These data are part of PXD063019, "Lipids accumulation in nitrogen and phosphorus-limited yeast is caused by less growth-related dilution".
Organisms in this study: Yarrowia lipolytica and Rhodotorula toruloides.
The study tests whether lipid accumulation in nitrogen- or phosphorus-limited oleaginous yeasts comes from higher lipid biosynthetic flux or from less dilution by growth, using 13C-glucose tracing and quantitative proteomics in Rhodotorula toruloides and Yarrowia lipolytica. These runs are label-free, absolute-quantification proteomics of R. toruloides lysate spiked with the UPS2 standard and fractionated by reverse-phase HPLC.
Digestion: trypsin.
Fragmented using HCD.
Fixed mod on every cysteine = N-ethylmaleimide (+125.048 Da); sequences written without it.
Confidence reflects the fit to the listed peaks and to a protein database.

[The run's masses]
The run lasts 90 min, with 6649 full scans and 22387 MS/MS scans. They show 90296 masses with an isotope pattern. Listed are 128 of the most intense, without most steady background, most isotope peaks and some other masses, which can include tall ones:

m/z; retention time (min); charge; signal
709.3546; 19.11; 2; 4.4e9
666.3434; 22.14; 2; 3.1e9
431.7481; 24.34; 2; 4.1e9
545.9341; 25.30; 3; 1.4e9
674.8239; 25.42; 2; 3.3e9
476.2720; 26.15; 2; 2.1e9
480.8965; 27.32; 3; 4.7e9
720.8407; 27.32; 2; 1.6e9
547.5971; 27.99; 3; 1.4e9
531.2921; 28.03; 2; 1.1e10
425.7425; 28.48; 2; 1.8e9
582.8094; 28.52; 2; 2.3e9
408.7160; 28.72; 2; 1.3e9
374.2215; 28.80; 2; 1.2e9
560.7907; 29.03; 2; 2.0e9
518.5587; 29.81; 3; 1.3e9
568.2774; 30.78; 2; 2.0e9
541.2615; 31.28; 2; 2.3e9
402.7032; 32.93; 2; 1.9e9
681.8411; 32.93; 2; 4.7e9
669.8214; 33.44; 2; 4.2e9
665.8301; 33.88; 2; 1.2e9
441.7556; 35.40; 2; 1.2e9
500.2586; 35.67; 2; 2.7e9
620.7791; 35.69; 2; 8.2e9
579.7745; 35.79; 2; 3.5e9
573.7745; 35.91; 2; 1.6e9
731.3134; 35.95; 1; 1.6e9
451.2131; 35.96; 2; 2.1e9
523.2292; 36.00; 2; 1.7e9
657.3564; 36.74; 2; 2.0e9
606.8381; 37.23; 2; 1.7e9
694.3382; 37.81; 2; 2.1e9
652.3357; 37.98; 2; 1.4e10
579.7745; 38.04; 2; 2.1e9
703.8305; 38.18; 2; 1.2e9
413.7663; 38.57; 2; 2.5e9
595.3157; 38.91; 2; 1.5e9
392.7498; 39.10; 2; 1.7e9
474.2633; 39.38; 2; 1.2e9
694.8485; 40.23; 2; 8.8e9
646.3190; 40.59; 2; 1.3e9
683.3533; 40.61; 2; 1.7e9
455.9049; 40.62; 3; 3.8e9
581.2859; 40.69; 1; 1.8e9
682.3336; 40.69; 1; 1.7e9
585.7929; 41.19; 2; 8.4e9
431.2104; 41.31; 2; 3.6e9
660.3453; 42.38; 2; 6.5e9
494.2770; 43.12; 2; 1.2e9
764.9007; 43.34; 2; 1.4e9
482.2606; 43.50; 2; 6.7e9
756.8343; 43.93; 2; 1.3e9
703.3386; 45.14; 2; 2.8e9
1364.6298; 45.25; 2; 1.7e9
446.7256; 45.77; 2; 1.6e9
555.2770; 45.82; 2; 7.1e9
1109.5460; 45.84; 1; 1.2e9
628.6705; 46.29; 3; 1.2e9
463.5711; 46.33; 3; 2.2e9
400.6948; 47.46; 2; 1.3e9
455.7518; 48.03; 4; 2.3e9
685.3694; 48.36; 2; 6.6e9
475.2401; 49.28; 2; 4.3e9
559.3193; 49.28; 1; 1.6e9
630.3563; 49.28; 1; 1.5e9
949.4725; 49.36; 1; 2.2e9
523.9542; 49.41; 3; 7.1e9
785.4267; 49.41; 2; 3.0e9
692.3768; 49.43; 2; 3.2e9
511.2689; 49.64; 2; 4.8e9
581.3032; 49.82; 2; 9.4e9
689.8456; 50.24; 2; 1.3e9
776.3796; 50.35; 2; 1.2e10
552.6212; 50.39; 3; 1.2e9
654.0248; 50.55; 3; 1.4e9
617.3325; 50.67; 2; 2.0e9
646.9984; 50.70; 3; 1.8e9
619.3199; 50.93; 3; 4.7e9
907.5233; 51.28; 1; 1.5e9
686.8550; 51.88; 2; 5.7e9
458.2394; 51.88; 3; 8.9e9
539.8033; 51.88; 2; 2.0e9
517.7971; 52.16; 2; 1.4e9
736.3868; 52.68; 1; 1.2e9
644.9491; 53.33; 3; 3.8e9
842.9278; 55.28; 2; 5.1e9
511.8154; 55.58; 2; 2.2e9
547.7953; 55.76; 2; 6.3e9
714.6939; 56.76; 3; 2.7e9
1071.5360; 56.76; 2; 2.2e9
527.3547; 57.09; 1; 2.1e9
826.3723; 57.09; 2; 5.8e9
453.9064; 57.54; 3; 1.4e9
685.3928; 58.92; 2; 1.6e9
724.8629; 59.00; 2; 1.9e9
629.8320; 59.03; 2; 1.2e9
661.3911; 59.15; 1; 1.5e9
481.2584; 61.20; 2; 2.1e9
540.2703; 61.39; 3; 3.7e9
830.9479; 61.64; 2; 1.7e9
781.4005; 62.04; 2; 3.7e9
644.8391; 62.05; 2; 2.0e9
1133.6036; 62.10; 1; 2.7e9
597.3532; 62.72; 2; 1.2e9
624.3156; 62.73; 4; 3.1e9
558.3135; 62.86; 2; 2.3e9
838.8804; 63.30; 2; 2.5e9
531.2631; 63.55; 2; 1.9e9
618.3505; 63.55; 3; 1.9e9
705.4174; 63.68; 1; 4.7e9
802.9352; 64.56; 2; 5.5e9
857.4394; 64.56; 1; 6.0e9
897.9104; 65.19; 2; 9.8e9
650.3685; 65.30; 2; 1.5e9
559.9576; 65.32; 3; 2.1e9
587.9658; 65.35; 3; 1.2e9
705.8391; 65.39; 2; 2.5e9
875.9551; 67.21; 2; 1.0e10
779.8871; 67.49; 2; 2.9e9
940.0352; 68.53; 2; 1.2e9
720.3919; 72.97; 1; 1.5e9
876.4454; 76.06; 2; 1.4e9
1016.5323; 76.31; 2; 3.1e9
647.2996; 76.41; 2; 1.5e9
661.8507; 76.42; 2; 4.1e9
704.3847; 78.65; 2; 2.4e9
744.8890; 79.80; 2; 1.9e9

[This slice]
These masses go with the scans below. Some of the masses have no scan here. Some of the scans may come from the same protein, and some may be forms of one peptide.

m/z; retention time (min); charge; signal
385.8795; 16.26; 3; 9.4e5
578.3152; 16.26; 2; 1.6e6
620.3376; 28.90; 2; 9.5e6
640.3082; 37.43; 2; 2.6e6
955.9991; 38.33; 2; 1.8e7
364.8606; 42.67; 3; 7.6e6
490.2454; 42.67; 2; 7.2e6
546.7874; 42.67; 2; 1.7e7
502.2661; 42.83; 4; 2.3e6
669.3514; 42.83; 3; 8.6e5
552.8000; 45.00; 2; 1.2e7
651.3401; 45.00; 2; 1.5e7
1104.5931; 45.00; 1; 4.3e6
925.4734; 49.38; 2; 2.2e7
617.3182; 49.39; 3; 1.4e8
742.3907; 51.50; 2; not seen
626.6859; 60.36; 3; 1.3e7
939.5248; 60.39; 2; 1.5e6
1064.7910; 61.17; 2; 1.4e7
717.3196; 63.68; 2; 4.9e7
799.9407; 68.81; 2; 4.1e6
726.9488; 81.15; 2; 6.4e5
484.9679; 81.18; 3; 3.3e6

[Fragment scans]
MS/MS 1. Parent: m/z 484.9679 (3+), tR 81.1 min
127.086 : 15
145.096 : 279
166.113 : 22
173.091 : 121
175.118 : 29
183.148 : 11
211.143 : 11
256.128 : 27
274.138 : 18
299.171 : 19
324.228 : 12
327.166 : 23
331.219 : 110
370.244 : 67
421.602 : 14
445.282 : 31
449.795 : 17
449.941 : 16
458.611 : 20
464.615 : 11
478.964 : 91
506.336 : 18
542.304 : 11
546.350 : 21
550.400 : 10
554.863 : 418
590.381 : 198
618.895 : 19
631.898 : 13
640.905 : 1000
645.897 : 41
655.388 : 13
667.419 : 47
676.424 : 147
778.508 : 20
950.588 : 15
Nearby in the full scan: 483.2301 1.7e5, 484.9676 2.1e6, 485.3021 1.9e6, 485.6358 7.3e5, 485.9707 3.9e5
Best candidate: TATAPLLLILDRR, probability 0.99
Protein: BY PROTMAP: gi|342319034|gb|EGU10986.1| Vacuolar protein sorting-associated protein 45 [Rhodotorula glutinis ATCC 204091] (FGENESH: predicted gene_14.73, A0A0K3CPN8)
Fragment matches: {"145.096": "a(2)", "166.113": "y(2)^2", "173.091": "b(2)", "175.118": "y(1)", "183.148": "PL-CO internal", "211.143": "PL internal", "256.128": "b(3)-H2O", "274.138": "b(3)", "324.228": "PLL internal", "327.166": "b(4)-H2O", "331.219": "y(2)", "449.795": "y(7)^2", "478.964": "parent-H2O^3", "506.336": "y(8)^2", "542.304": "y(4)-NH3", "546.350": "y(9)-NH3^2", "554.863": "y(9)^2", "590.381": "y(10)^2", "631.898": "y(11)-H2O^2", "640.905": "y(11)^2", "655.388": "y(5)-NH3", "667.419": "y(12)-H2O^2", "676.424": "y(12)^2"}

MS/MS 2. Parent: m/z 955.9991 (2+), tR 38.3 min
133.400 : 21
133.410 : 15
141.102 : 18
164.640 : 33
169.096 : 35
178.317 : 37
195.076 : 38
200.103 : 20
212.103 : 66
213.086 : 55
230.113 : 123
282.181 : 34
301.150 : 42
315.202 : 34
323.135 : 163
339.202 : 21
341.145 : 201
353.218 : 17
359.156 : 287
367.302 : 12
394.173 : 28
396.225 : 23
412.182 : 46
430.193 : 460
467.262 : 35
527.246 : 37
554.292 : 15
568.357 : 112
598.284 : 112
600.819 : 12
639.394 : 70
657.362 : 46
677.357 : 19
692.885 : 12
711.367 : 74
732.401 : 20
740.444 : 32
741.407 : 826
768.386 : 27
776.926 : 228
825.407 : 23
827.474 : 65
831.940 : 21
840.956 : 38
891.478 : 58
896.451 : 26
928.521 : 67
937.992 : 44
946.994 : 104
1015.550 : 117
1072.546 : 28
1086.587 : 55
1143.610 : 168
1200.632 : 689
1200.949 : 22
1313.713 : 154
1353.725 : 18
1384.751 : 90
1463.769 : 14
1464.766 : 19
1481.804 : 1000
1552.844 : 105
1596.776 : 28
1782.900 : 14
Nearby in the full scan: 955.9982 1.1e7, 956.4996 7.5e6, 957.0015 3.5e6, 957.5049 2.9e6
Best candidate: (ac)-STQAPALGGASTSTAPRPAK, probability 0.99
Protein: BY PROTMAP: gi|342319338|gb|EGU11287.1| Alpha-ketoglutarate-dependent sulfonate dioxygenase [Rhodotorula glutinis ATCC 204091] (FGENESH: predicted gene_1.222, A0A0K3CB48)
Fragment matches: {"141.102": "AP-CO internal", "169.096": "AP internal", "200.103": "QA internal", "212.103": "TQ-H2O internal", "213.086": "b(2)-H2O", "230.113": "TQ internal", "282.181": "PAL internal", "301.150": "TQA internal", "315.202": "y(3)", "339.202": "PALG internal", "341.145": "b(3)-H2O", "353.218": "APAL internal", "359.156": "b(3)", "396.225": "PALGG internal", "412.182": "b(4)-H2O", "430.193": "b(4)", "467.262": "PALGGA internal", "527.246": "b(5)", "568.357": "y(5)", "598.284": "b(6)", "600.819": "y(13)^2", "639.394": "y(6)", "657.362": "y(14)^2", "692.885": "y(15)^2", "711.367": "b(7)", "732.401": "y(16)-H2O^2", "740.444": "y(7)", "741.407": "y(16)^2", "768.386": "b(8)", "776.926": "y(17)^2", "825.407": "b(9)", "827.474": "y(8)", "840.956": "y(18)^2", "891.478": "y(19)^2", "896.451": "b(10)", "928.521": "y(9)", "946.994": "parent-H2O^2", "1015.550": "y(10)", "1086.587": "y(11)", "1143.610": "y(12)", "1200.632": "y(13)", "1313.713": "y(14)", "1384.751": "y(15)", "1481.804": "y(16)", "1552.844": "y(17)"}

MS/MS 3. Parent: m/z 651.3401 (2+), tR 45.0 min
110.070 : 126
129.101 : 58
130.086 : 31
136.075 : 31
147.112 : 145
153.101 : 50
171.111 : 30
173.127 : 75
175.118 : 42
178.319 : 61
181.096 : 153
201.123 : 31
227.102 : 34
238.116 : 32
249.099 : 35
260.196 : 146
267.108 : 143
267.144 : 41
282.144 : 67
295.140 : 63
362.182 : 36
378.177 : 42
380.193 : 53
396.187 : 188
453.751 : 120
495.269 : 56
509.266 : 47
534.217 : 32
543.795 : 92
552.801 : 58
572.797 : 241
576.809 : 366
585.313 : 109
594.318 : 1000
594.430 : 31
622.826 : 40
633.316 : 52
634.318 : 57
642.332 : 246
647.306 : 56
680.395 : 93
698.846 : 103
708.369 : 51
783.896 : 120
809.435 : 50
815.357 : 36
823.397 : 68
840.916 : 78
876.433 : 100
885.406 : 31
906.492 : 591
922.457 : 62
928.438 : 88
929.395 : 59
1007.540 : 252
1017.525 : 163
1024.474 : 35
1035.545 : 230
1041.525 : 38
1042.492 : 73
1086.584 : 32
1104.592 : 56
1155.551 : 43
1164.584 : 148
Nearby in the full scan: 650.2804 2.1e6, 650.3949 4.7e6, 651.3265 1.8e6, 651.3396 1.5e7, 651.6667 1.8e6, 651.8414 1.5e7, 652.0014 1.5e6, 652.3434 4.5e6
Best candidate: GGT(-h2o)PTPESGYIIK, probability 0.90
Protein: RHTO0S01e03818g1_1 (RHTO0S_01e03818g, A0A061ALM3)
Fragment matches: {"129.101": "y(1)-H2O", "130.086": "y(1)-NH3", "136.075": "imm Y", "147.112": "y(1)", "153.101": "T(-h2o)P-CO internal", "181.096": "T(-h2o)P internal", "227.102": "PE internal", "238.116": "GT(-h2o)P internal", "260.196": "y(2)", "267.144": "a(4)", "282.144": "T(-h2o)PT internal", "295.140": "b(4)", "378.177": "b(5)-H2O", "396.187": "b(5)", "453.751": "y(8)^2", "495.269": "y(9)-H2O^2", "534.217": "PESGY internal", "543.795": "y(10)-H2O^2", "552.801": "y(10)^2", "585.313": "y(11)-H2O^2", "594.318": "y(11)^2", "622.826": "y(12)^2", "642.332": "parent-H2O^2", "647.306": "PESGYI internal", "680.395": "y(6)", "809.435": "y(7)", "906.492": "y(8)", "929.395": "b(10)", "1007.540": "y(9)", "1024.474": "b(11)-H2O", "1042.492": "b(11)", "1086.584": "y(10)-H2O", "1104.592": "y(10)", "1155.551": "b(12)"}

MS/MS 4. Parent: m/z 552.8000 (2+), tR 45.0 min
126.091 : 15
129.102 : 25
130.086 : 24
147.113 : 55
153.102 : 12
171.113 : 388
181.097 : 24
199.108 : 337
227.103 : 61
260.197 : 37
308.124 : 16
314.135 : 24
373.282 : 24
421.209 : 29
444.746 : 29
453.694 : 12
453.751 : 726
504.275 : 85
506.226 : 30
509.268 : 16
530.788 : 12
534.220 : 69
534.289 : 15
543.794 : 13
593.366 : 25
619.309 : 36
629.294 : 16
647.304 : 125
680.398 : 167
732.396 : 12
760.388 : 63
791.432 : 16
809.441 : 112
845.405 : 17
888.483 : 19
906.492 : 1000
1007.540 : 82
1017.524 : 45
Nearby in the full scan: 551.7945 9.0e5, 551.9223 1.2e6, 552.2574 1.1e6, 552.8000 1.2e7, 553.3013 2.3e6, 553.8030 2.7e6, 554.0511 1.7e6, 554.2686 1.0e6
Relative to scan 3, this peptide measures about 197.08 Da lighter. The two peak together, so the shorter may have broken off the longer in the ion source. Recurring here: that scan's y(1), y(2), y(6), y(7), y(8), y(8)^2 and y(9). Shifted by that mass: that scan's b(5) to 199.108 (b(2) here), b(11) to 845.405 (b(8) here).
Best candidate: PTPESGYIIK, probability 0.99
Protein: RHTO0S01e03818g1_1 (RHTO0S_01e03818g, A0A061ALM3)
Fragment matches: {"129.102": "y(1)-H2O", "130.086": "y(1)-NH3", "147.113": "y(1)", "171.113": "a(2)", "181.097": "b(2)-H2O", "199.108": "b(2)", "227.103": "PE internal", "260.197": "y(2)", "308.124": "SGY internal", "314.135": "PES internal", "373.282": "y(3)", "421.209": "SGYI internal", "444.746": "y(8)-H2O^2", "453.751": "y(8)^2", "504.275": "y(9)^2", "534.220": "PESGY internal", "543.794": "parent-H2O^2", "593.366": "y(5)", "647.304": "PESGYI internal", "680.398": "y(6)", "791.432": "y(7)-H2O", "809.441": "y(7)", "845.405": "b(8)", "888.483": "y(8)-H2O", "906.492": "y(8)", "1007.540": "y(9)"}

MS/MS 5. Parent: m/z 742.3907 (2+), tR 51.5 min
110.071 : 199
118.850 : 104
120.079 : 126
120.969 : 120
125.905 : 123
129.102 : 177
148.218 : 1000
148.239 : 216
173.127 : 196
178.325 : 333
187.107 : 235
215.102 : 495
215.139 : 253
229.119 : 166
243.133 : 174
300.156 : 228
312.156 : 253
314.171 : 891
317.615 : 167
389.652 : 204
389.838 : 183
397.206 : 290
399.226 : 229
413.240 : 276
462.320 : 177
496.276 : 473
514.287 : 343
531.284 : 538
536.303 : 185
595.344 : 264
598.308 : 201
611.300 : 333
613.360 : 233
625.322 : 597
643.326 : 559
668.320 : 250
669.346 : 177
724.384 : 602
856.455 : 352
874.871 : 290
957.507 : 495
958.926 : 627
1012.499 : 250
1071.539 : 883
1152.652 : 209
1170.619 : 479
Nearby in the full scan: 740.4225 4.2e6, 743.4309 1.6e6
Best candidate: DVVVNTLPDSPATR, probability 0.90
Protein: RHTO0S01e03818g1_1 (RHTO0S_01e03818g, A0A061ALM3)
Fragment matches: {"187.107": "a(2)", "215.102": "b(2)", "314.171": "b(3)", "413.240": "b(4)", "531.284": "y(5)", "611.300": "b(6)-NH3", "724.384": "b(7)-NH3", "856.455": "y(8)", "957.507": "y(9)", "1071.539": "y(10)", "1170.619": "y(11)"}

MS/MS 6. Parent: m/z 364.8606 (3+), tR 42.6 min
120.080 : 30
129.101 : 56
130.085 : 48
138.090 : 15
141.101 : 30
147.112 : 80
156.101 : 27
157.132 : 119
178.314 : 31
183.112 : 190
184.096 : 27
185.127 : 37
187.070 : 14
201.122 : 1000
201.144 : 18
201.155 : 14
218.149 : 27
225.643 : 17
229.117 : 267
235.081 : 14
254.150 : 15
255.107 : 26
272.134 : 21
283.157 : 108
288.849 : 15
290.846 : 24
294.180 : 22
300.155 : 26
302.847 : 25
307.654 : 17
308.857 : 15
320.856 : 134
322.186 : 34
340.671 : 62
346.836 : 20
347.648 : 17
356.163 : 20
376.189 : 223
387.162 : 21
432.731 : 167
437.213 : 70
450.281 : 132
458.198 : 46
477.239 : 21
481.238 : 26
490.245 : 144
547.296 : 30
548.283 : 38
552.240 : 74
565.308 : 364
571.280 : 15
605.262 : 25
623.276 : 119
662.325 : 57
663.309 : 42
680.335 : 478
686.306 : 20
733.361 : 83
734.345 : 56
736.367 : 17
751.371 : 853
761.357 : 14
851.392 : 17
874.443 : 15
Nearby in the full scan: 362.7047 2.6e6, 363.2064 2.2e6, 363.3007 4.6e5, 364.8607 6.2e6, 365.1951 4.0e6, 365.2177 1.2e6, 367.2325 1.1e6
Best candidate: LDLADDRFK, probability 0.99
Protein: Uncharacterized protein (AAT19DRAFT_14581, A0A2T0A882)
Fragment matches: {"120.080": "imm F", "129.101": "y(1)-H2O", "130.085": "y(1)-NH3", "147.112": "y(1)", "157.132": "LA-CO internal", "185.127": "LA internal", "187.070": "AD internal", "201.122": "a(2)", "225.643": "y(3)^2", "229.117": "b(2)", "272.134": "DR internal", "283.157": "y(4)^2", "294.180": "y(2)", "300.155": "DLA internal", "340.671": "y(5)^2", "376.189": "y(6)^2", "387.162": "DDR internal", "432.731": "y(7)^2", "450.281": "y(3)", "458.198": "ADDR internal", "481.238": "y(8)-H2O^2", "490.245": "y(8)^2", "547.296": "y(4)-H2O", "548.283": "y(4)-NH3", "565.308": "y(4)", "662.325": "y(5)-H2O", "663.309": "y(5)-NH3", "680.335": "y(5)", "733.361": "y(6)-H2O", "734.345": "y(6)-NH3", "751.371": "y(6)"}

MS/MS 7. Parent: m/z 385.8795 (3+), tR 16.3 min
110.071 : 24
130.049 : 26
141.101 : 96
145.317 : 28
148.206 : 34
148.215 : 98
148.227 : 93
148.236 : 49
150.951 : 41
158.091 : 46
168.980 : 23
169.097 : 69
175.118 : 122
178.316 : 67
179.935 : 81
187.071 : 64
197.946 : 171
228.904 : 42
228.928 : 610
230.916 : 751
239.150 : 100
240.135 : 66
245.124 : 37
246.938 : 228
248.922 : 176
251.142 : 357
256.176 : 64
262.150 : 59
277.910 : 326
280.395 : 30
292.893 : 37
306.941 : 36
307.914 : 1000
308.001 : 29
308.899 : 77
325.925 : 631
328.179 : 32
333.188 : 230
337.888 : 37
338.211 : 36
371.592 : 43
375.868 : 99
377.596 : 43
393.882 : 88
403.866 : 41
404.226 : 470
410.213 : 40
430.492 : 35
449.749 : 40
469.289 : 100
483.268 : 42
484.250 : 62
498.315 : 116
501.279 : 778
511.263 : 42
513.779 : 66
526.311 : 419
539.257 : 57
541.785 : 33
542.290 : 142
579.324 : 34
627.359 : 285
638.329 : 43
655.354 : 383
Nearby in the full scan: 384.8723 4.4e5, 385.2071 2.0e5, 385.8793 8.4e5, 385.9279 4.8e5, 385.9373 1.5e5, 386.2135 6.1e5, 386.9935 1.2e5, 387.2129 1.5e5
Best candidate: VRVNGEPAASR, probability 0.99
Protein: Putative ribosomal protein (FGENESH: predicted gene_10.2, A0A0K3CI39)
Fragment matches: {"158.091": "y(1)-NH3", "175.118": "y(1)", "239.150": "b(2)-NH3", "240.135": "PAA internal", "245.124": "y(2)-NH3", "251.142": "y(5)^2", "256.176": "b(2)", "262.150": "y(2)", "328.179": "b(6)^2", "333.188": "y(3)", "404.226": "y(4)", "469.289": "b(4)", "483.268": "y(5)-H2O", "484.250": "y(5)-NH3", "498.315": "a(5)", "501.279": "y(5)", "526.311": "b(5)", "627.359": "a(6)", "638.329": "b(6)-NH3", "655.354": "b(6)"}

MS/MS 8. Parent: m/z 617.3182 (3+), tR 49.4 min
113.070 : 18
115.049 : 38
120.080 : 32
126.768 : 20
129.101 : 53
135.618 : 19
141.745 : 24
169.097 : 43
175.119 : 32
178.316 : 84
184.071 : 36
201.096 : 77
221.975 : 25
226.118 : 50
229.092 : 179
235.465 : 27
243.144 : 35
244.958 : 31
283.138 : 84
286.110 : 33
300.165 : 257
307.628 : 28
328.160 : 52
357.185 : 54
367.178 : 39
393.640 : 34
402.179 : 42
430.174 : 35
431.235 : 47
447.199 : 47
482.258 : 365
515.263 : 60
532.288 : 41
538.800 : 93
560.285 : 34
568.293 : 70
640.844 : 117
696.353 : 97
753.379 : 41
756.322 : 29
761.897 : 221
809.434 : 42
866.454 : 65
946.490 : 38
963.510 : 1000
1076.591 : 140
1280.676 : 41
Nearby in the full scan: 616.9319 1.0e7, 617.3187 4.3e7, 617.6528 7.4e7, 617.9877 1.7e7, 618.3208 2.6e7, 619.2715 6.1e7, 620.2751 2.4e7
Best candidate: GGGGVGGQGFLPGLQHQQR, probability 0.99
Protein: Polyadenylation factor subunit 2 (FGENESH: predicted gene_7.24, A0A0K3CFR4)
Fragment matches: {"115.049": "b(2)", "120.080": "imm F", "175.119": "y(1)", "201.096": "a(4)", "229.092": "b(4)", "300.165": "a(5)", "328.160": "b(5)", "431.235": "y(3)", "482.258": "y(8)^2", "538.800": "y(9)^2", "568.293": "y(4)", "640.844": "y(11)^2", "696.353": "y(5)", "753.379": "y(14)-NH3^2", "761.897": "y(14)^2", "809.434": "y(6)", "866.454": "y(7)", "946.490": "y(8)-NH3", "963.510": "y(8)", "1076.591": "y(9)", "1280.676": "y(11)"}

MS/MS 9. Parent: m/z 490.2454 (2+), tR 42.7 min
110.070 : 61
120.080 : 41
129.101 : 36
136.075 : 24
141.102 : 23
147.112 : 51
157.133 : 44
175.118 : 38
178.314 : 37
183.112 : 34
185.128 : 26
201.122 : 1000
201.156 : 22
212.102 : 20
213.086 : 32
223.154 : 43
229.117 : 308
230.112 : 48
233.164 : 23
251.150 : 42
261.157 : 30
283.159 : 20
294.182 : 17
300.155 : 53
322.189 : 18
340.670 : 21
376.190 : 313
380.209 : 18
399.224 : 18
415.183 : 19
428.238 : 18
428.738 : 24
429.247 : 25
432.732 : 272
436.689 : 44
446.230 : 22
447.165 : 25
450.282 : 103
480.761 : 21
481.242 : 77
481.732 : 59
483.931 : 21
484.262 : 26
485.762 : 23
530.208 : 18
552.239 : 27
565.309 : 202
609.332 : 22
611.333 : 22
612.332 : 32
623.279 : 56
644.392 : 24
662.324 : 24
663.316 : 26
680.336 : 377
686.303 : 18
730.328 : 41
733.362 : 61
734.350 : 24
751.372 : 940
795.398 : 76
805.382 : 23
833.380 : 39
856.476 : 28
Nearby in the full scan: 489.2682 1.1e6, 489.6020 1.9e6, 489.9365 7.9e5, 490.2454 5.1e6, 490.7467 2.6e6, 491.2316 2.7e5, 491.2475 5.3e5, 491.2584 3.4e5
Relative to scan 6, the neutral mass is about 113.08 Da lighter. The two peak together, so the shorter may have broken off the longer in the ion source. Shared peaks include that scan's y(3), y(4), y(4)^2, y(5), y(5)^2, y(6), y(6)^2 and y(7)^2.
Best candidate: DLADDRFK, probability 0.99
Protein: Uncharacterized protein (AAT19DRAFT_14581, A0A2T0A882)
Fragment matches: {"120.080": "imm F", "129.101": "y(1)-H2O", "147.112": "y(1)", "157.133": "LA-CO internal", "185.128": "LA internal", "201.122": "a(2)", "229.117": "b(2)", "283.159": "y(4)^2", "294.182": "y(2)", "300.155": "b(3)", "340.670": "y(5)^2", "376.190": "y(6)^2", "415.183": "b(4)", "432.732": "y(7)^2", "450.282": "y(3)", "481.242": "parent-H2O^2", "481.732": "parent-NH3^2", "530.208": "b(5)", "565.309": "y(4)", "662.324": "y(5)-H2O", "663.316": "y(5)-NH3", "680.336": "y(5)", "686.303": "b(6)", "733.362": "y(6)-H2O", "734.350": "y(6)-NH3", "751.372": "y(6)", "805.382": "a(7)", "833.380": "b(7)"}

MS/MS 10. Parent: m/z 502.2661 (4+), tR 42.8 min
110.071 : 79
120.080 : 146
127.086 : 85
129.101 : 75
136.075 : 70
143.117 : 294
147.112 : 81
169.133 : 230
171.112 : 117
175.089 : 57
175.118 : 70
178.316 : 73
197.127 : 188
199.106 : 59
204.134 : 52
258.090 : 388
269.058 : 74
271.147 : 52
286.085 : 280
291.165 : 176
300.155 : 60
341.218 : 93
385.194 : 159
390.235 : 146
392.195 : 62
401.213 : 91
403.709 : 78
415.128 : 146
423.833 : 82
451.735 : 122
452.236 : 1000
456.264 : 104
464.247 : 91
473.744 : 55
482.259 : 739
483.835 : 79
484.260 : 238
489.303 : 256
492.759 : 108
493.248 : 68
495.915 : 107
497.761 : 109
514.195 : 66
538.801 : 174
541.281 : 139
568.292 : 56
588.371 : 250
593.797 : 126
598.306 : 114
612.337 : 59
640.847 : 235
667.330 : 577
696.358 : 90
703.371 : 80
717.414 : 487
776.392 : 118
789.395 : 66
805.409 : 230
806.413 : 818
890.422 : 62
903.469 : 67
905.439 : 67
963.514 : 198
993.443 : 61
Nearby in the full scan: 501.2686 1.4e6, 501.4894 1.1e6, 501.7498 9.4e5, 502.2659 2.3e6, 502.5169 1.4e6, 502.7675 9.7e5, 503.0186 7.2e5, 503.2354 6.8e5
Relative to scan 8, this peptide measures about 156.10 Da heavier. Shared peaks include that scan's y(1), y(4), y(5), y(8), y(8)^2, y(9)^2 and y(11)^2. Shifted by that mass: scan 8's b(2) to 271.147 (b(3) here), b(4) to 385.194 (b(5) here), b(5) to 484.260 (b(6) here).
Best candidate: RGGGGVGGQGFLPGLQHQQR, probability 0.99
Protein: Polyadenylation factor subunit 2 (FGENESH: predicted gene_7.24, A0A0K3CFR4)
Fragment matches: {"110.071": "imm H", "120.080": "imm F", "175.118": "y(1)", "271.147": "b(3)", "385.194": "b(5)", "392.195": "b(10)^2", "473.744": "y(8)-NH3^2", "482.259": "y(8)^2", "484.260": "b(6)", "497.761": "parent-H2O^4", "538.801": "y(9)^2", "541.281": "b(7)", "568.292": "y(4)", "598.306": "b(8)", "612.337": "y(10)^2", "640.847": "y(11)^2", "696.358": "y(5)", "963.514": "y(8)"}

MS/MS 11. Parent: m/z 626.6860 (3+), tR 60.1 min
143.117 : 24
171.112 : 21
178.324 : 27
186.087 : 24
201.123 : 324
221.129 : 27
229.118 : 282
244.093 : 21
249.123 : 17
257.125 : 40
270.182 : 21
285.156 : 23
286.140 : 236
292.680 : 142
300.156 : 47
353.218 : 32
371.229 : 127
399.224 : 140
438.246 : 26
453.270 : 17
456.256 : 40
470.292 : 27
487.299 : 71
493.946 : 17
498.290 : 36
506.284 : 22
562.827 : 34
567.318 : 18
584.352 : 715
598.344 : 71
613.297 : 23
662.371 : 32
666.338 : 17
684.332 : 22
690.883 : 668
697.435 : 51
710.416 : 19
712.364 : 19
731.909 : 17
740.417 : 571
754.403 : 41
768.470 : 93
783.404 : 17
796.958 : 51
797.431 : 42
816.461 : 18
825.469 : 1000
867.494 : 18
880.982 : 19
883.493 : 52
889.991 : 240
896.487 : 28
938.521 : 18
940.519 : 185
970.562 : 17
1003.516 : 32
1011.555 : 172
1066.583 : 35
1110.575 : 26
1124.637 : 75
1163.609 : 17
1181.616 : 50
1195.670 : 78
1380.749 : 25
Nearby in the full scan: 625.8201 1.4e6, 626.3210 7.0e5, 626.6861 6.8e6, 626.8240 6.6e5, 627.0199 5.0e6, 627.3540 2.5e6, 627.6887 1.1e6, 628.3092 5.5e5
Best candidate: VEGLVGQALAGDALPPSRK, probability 0.99
Protein: Putative ribosomal protein (FGENESH: predicted gene_10.2, A0A0K3CI39)
Fragment matches: {"143.117": "GL-CO internal", "171.112": "GL internal", "186.087": "GQ internal", "201.123": "a(2)", "229.118": "b(2)", "244.093": "AGD internal", "257.125": "GQA internal", "270.182": "GLV internal", "285.156": "VGQ internal", "286.140": "b(3)", "292.680": "y(5)^2", "300.156": "EGL internal", "371.229": "a(4)", "399.224": "b(4)", "438.246": "PPSR internal", "487.299": "y(4)", "498.290": "b(5)", "506.284": "y(10)^2", "562.827": "y(11)^2", "567.318": "y(5)-NH3", "584.352": "y(5)", "598.344": "y(12)^2", "662.371": "y(13)^2", "666.338": "b(7)-NH3", "690.883": "y(14)^2", "697.435": "y(6)", "731.909": "y(15)-NH3^2", "740.417": "y(15)^2", "754.403": "b(8)", "768.470": "y(7)", "796.958": "y(16)^2", "816.461": "y(17)-H2O^2", "825.469": "y(17)^2", "867.494": "b(9)", "880.982": "y(18)-H2O^2", "883.493": "y(8)", "889.991": "y(18)^2", "938.521": "b(10)", "940.519": "y(9)", "1011.555": "y(10)", "1110.575": "b(12)", "1124.637": "y(11)", "1163.609": "b(13)-H2O", "1181.616": "b(13)", "1195.670": "y(12)", "1380.749": "y(14)"}

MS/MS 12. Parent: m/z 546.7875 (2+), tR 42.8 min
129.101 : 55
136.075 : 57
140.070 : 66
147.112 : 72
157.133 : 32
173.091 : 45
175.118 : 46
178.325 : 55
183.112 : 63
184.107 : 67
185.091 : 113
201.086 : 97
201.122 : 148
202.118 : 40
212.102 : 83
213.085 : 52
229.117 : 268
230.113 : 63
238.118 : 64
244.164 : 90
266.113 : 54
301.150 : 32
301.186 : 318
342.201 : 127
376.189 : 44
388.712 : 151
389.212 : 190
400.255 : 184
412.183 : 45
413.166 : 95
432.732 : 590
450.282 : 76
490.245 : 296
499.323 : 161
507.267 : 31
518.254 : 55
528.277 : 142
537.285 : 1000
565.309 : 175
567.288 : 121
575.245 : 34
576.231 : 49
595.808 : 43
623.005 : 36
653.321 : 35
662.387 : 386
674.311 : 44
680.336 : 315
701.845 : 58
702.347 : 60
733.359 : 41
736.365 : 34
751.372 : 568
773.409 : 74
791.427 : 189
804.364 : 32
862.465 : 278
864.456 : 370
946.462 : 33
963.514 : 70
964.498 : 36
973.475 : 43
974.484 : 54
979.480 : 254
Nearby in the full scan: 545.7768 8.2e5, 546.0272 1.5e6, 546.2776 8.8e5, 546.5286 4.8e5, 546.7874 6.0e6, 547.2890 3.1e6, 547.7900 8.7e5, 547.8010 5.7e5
Same neutral mass as scan 6, at another charge and at about the same time. Recurring here: that scan's y(1), y(3), y(4), y(5), y(6), y(6)^2, y(7)^2 and y(8)^2.
Best candidate: LDLADDRFK, probability 0.99
Protein: Uncharacterized protein (AAT19DRAFT_14581, A0A2T0A882)
Fragment matches: {"129.101": "y(1)-H2O", "147.112": "y(1)", "201.122": "a(2)", "229.117": "b(2)", "342.201": "b(3)", "376.189": "y(6)^2", "432.732": "y(7)^2", "450.282": "y(3)", "490.245": "y(8)^2", "565.309": "y(4)", "680.336": "y(5)", "733.359": "y(6)-H2O", "751.372": "y(6)", "864.456": "y(7)", "946.462": "b(8)", "979.480": "y(8)"}

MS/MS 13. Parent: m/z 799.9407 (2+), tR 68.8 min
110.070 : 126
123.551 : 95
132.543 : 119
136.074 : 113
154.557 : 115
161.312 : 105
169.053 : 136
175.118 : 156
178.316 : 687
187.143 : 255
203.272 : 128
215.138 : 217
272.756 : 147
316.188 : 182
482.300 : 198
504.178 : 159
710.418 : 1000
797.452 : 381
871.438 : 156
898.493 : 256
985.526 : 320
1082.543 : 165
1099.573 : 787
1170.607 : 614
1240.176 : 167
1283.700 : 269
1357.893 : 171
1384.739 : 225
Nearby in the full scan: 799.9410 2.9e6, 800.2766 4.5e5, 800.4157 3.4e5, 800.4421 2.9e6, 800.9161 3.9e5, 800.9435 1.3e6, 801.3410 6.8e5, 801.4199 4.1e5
Best candidate: TLTLANSTSPPDLLR, probability 0.99
Protein: Putative ribosomal protein (FGENESH: predicted gene_10.2, A0A0K3CI39)
Fragment matches: {"175.118": "y(1)", "187.143": "a(2)", "215.138": "b(2)", "316.188": "b(3)", "482.300": "b(5)-H2O", "710.418": "y(6)", "797.452": "y(7)", "871.438": "b(9)-H2O", "898.493": "y(8)", "985.526": "y(9)", "1082.543": "y(10)-NH3", "1099.573": "y(10)", "1170.607": "y(11)", "1283.700": "y(12)", "1384.739": "y(13)"}

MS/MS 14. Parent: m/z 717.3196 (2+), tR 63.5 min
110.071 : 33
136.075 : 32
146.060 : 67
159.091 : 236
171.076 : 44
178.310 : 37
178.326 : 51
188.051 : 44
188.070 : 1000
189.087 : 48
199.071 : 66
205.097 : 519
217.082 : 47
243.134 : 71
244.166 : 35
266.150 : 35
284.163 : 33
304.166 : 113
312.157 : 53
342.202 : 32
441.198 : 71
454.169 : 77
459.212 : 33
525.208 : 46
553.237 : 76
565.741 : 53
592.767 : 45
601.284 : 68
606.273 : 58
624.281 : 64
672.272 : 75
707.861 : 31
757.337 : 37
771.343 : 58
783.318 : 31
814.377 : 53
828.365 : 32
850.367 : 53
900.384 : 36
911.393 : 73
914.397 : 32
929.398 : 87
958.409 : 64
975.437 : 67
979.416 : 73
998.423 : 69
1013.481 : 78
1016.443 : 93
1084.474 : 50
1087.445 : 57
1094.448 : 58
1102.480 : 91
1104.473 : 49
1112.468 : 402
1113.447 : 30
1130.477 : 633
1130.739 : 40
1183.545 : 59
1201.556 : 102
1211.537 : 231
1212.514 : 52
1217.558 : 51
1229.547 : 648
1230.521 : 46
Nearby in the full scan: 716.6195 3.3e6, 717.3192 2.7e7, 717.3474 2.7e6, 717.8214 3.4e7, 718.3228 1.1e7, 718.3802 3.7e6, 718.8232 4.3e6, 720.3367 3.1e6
Best candidate: ESLEFAHDSNVW, probability 0.99
Protein: Polyadenylation factor subunit 2 (FGENESH: predicted gene_7.24, A0A0K3CFR4)
Fragment matches: {"110.071": "imm H", "159.091": "imm W", "189.087": "a(2)", "199.071": "b(2)-H2O", "205.097": "y(1)", "217.082": "b(2)", "243.134": "LE internal", "304.166": "y(2)", "312.157": "b(3)-H2O", "441.198": "b(4)-H2O", "454.169": "HDSN internal", "459.212": "b(4)", "565.741": "b(10)^2", "606.273": "b(5)", "757.337": "y(6)", "814.377": "b(7)", "828.365": "y(7)", "911.393": "b(8)-H2O", "929.398": "b(8)", "958.409": "y(8)-NH3", "975.437": "y(8)", "998.423": "b(9)-H2O", "1016.443": "b(9)", "1087.445": "y(9)-NH3", "1102.480": "a(10)", "1104.473": "y(9)", "1112.468": "b(10)-H2O", "1113.447": "b(10)-NH3", "1130.477": "b(10)", "1201.556": "a(11)", "1211.537": "b(11)-H2O", "1212.514": "b(11)-NH3", "1217.558": "y(10)", "1229.547": "b(11)"}

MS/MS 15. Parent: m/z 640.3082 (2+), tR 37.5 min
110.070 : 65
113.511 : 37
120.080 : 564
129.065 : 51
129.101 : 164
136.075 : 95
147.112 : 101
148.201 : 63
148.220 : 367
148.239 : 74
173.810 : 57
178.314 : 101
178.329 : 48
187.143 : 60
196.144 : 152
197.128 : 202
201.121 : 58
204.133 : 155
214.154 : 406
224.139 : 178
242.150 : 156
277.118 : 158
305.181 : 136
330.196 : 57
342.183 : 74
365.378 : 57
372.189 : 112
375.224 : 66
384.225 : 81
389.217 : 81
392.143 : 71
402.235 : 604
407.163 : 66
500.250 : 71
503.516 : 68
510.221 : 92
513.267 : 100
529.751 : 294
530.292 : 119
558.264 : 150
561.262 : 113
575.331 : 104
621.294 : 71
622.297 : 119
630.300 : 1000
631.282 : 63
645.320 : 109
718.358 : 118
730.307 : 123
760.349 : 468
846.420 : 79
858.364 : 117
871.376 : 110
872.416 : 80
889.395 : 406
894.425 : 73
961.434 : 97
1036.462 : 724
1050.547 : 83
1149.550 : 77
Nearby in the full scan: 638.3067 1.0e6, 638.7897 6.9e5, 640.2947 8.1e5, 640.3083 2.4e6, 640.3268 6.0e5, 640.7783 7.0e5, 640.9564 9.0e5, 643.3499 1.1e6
Best candidate: QLFEDDQPTGK picked at isotope +2, probability 0.99
Protein: Uncharacterized protein (AAT19DRAFT_14581, A0A2T0A882)
Fragment matches: {"120.080": "imm F", "129.101": "y(1)-H2O", "147.112": "y(1)", "204.133": "y(2)", "214.154": "a(2)", "224.139": "b(2)-H2O", "242.150": "b(2)", "277.118": "FE internal", "305.181": "y(3)", "372.189": "b(3)-NH3", "384.225": "y(4)-H2O", "389.217": "b(3)", "392.143": "FED internal", "402.235": "y(4)", "500.250": "b(4)-H2O", "510.221": "y(9)-NH3^2", "513.267": "y(5)-NH3", "530.292": "y(5)", "630.300": "parent-H2O^2", "645.320": "y(6)", "730.307": "b(6)-H2O", "760.349": "y(7)", "858.364": "b(7)-H2O", "871.376": "y(8)-H2O", "889.395": "y(8)", "1036.462": "y(9)", "1149.550": "y(10)"}

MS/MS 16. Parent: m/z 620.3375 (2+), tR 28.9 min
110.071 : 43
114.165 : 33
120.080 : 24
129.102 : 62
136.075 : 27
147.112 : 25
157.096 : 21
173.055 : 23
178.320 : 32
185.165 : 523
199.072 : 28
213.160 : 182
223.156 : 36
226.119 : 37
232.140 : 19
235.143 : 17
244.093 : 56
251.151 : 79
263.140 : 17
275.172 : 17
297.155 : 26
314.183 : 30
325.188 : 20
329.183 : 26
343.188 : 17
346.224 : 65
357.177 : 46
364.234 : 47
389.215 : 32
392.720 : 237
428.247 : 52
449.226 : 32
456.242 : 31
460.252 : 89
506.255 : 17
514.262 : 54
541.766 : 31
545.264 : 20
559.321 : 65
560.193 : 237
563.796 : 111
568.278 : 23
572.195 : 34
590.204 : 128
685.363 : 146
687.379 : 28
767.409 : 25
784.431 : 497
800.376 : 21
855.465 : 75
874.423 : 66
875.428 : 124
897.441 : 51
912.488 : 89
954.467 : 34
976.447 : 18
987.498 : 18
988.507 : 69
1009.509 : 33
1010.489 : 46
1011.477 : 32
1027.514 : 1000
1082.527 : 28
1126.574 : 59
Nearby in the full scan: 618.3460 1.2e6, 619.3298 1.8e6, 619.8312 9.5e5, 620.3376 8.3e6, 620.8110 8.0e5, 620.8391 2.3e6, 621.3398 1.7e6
Best candidate: IVDGAPQVANGAK, probability 0.99
Protein: Putative ribosomal protein (FGENESH: predicted gene_10.2, A0A0K3CI39)
Fragment matches: {"129.102": "y(1)-H2O", "147.112": "y(1)", "173.055": "DG internal", "185.165": "a(2)", "213.160": "b(2)", "226.119": "PQ internal", "244.093": "DGA internal", "275.172": "y(3)", "297.155": "APQ internal", "325.188": "PQV internal", "389.215": "y(4)", "392.720": "y(8)^2", "428.247": "a(5)", "456.242": "b(5)", "460.252": "y(5)", "514.262": "y(11)^2", "559.321": "y(6)", "563.796": "y(12)^2", "687.379": "y(7)", "767.409": "y(8)-NH3", "784.431": "y(8)", "855.465": "y(9)", "912.488": "y(10)", "1009.509": "y(11)-H2O", "1010.489": "y(11)-NH3", "1027.514": "y(11)", "1126.574": "y(12)"}

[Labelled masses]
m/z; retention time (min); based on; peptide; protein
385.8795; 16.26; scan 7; VRVNGEPAASR; Putative ribosomal protein (A0A0K3CI39)
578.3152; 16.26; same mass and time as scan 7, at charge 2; VRVNGEPAASR; Putative ribosomal protein (A0A0K3CI39)
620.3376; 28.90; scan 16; IVDGAPQVANGAK; Putative ribosomal protein (A0A0K3CI39)
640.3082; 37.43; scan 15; QLFEDDQPTGK picked at isotope +2; Uncharacterized protein (A0A2T0A882)
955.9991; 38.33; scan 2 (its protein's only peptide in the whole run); (ac)-STQAPALGGASTSTAPRPAK; BY PROTMAP: gi|342319338|gb|EGU11287.1| Alpha-ketoglutarate-dependent sulfonate dioxygenase [Rhodotorula glutinis ATCC 204091] (A0A0K3CB48) (rests on one peptide)
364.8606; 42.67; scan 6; LDLADDRFK; Uncharacterized protein (A0A2T0A882)
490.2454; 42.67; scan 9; DLADDRFK; Uncharacterized protein (A0A2T0A882)
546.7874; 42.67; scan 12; LDLADDRFK; Uncharacterized protein (A0A2T0A882)
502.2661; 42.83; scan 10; RGGGGVGGQGFLPGLQHQQR; Polyadenylation factor subunit 2 (A0A0K3CFR4)
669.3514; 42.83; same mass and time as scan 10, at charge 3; RGGGGVGGQGFLPGLQHQQR; Polyadenylation factor subunit 2 (A0A0K3CFR4)
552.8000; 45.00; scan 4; PTPESGYIIK; RHTO0S01e03818g1_1 (A0A061ALM3)
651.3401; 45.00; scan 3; GGT(-h2o)PTPESGYIIK; RHTO0S01e03818g1_1 (A0A061ALM3)
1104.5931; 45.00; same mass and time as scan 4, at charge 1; PTPESGYIIK; RHTO0S01e03818g1_1 (A0A061ALM3)
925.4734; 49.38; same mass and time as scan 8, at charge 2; GGGGVGGQGFLPGLQHQQR; Polyadenylation factor subunit 2 (A0A0K3CFR4)
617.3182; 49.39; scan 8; GGGGVGGQGFLPGLQHQQR; Polyadenylation factor subunit 2 (A0A0K3CFR4)
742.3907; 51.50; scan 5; DVVVNTLPDSPATR; RHTO0S01e03818g1_1 (A0A061ALM3)
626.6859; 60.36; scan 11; VEGLVGQALAGDALPPSRK; Putative ribosomal protein (A0A0K3CI39)
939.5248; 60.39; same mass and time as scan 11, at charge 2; VEGLVGQALAGDALPPSRK; Putative ribosomal protein (A0A0K3CI39)
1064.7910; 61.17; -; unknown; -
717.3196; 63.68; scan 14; ESLEFAHDSNVW; Polyadenylation factor subunit 2 (A0A0K3CFR4)
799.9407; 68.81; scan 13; TLTLANSTSPPDLLR; Putative ribosomal protein (A0A0K3CI39)
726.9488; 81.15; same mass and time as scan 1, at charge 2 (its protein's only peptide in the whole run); TATAPLLLILDRR; BY PROTMAP: gi|342319034|gb|EGU10986.1| Vacuolar protein sorting-associated protein 45 [Rhodotorula glutinis ATCC 204091] (A0A0K3CPN8) (rests on one peptide)
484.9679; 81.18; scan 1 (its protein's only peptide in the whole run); TATAPLLLILDRR; BY PROTMAP: gi|342319034|gb|EGU10986.1| Vacuolar protein sorting-associated protein 45 [Rhodotorula glutinis ATCC 204091] (A0A0K3CPN8) (rests on one peptide)

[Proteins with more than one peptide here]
- Scans 3, 4 and 5: 3 peptides of RHTO0S01e03818g1_1 (RHTO0S_01e03818g, A0A061ALM3). These scans cover residues 196-208 and 238-251 of its 374 residues.
- Scans 6, 9, 12 and 15: 3 peptides of Uncharacterized protein (AAT19DRAFT_14581, A0A2T0A882). These scans cover residues 33-43 and 785-793 of its 886 residues.
- Scans 7, 11, 13 and 16: 4 peptides of Putative ribosomal protein (FGENESH: predicted gene_10.2, A0A0K3CI39). These scans cover residues 425-435, 600-614, 680-698 and 776-788 of its 1298 residues.
- Scans 8, 10 and 14: 3 peptides of Polyadenylation factor subunit 2 (FGENESH: predicted gene_7.24, A0A0K3CFR4). These scans cover residues 379-390 and 445-464 of its 633 residues.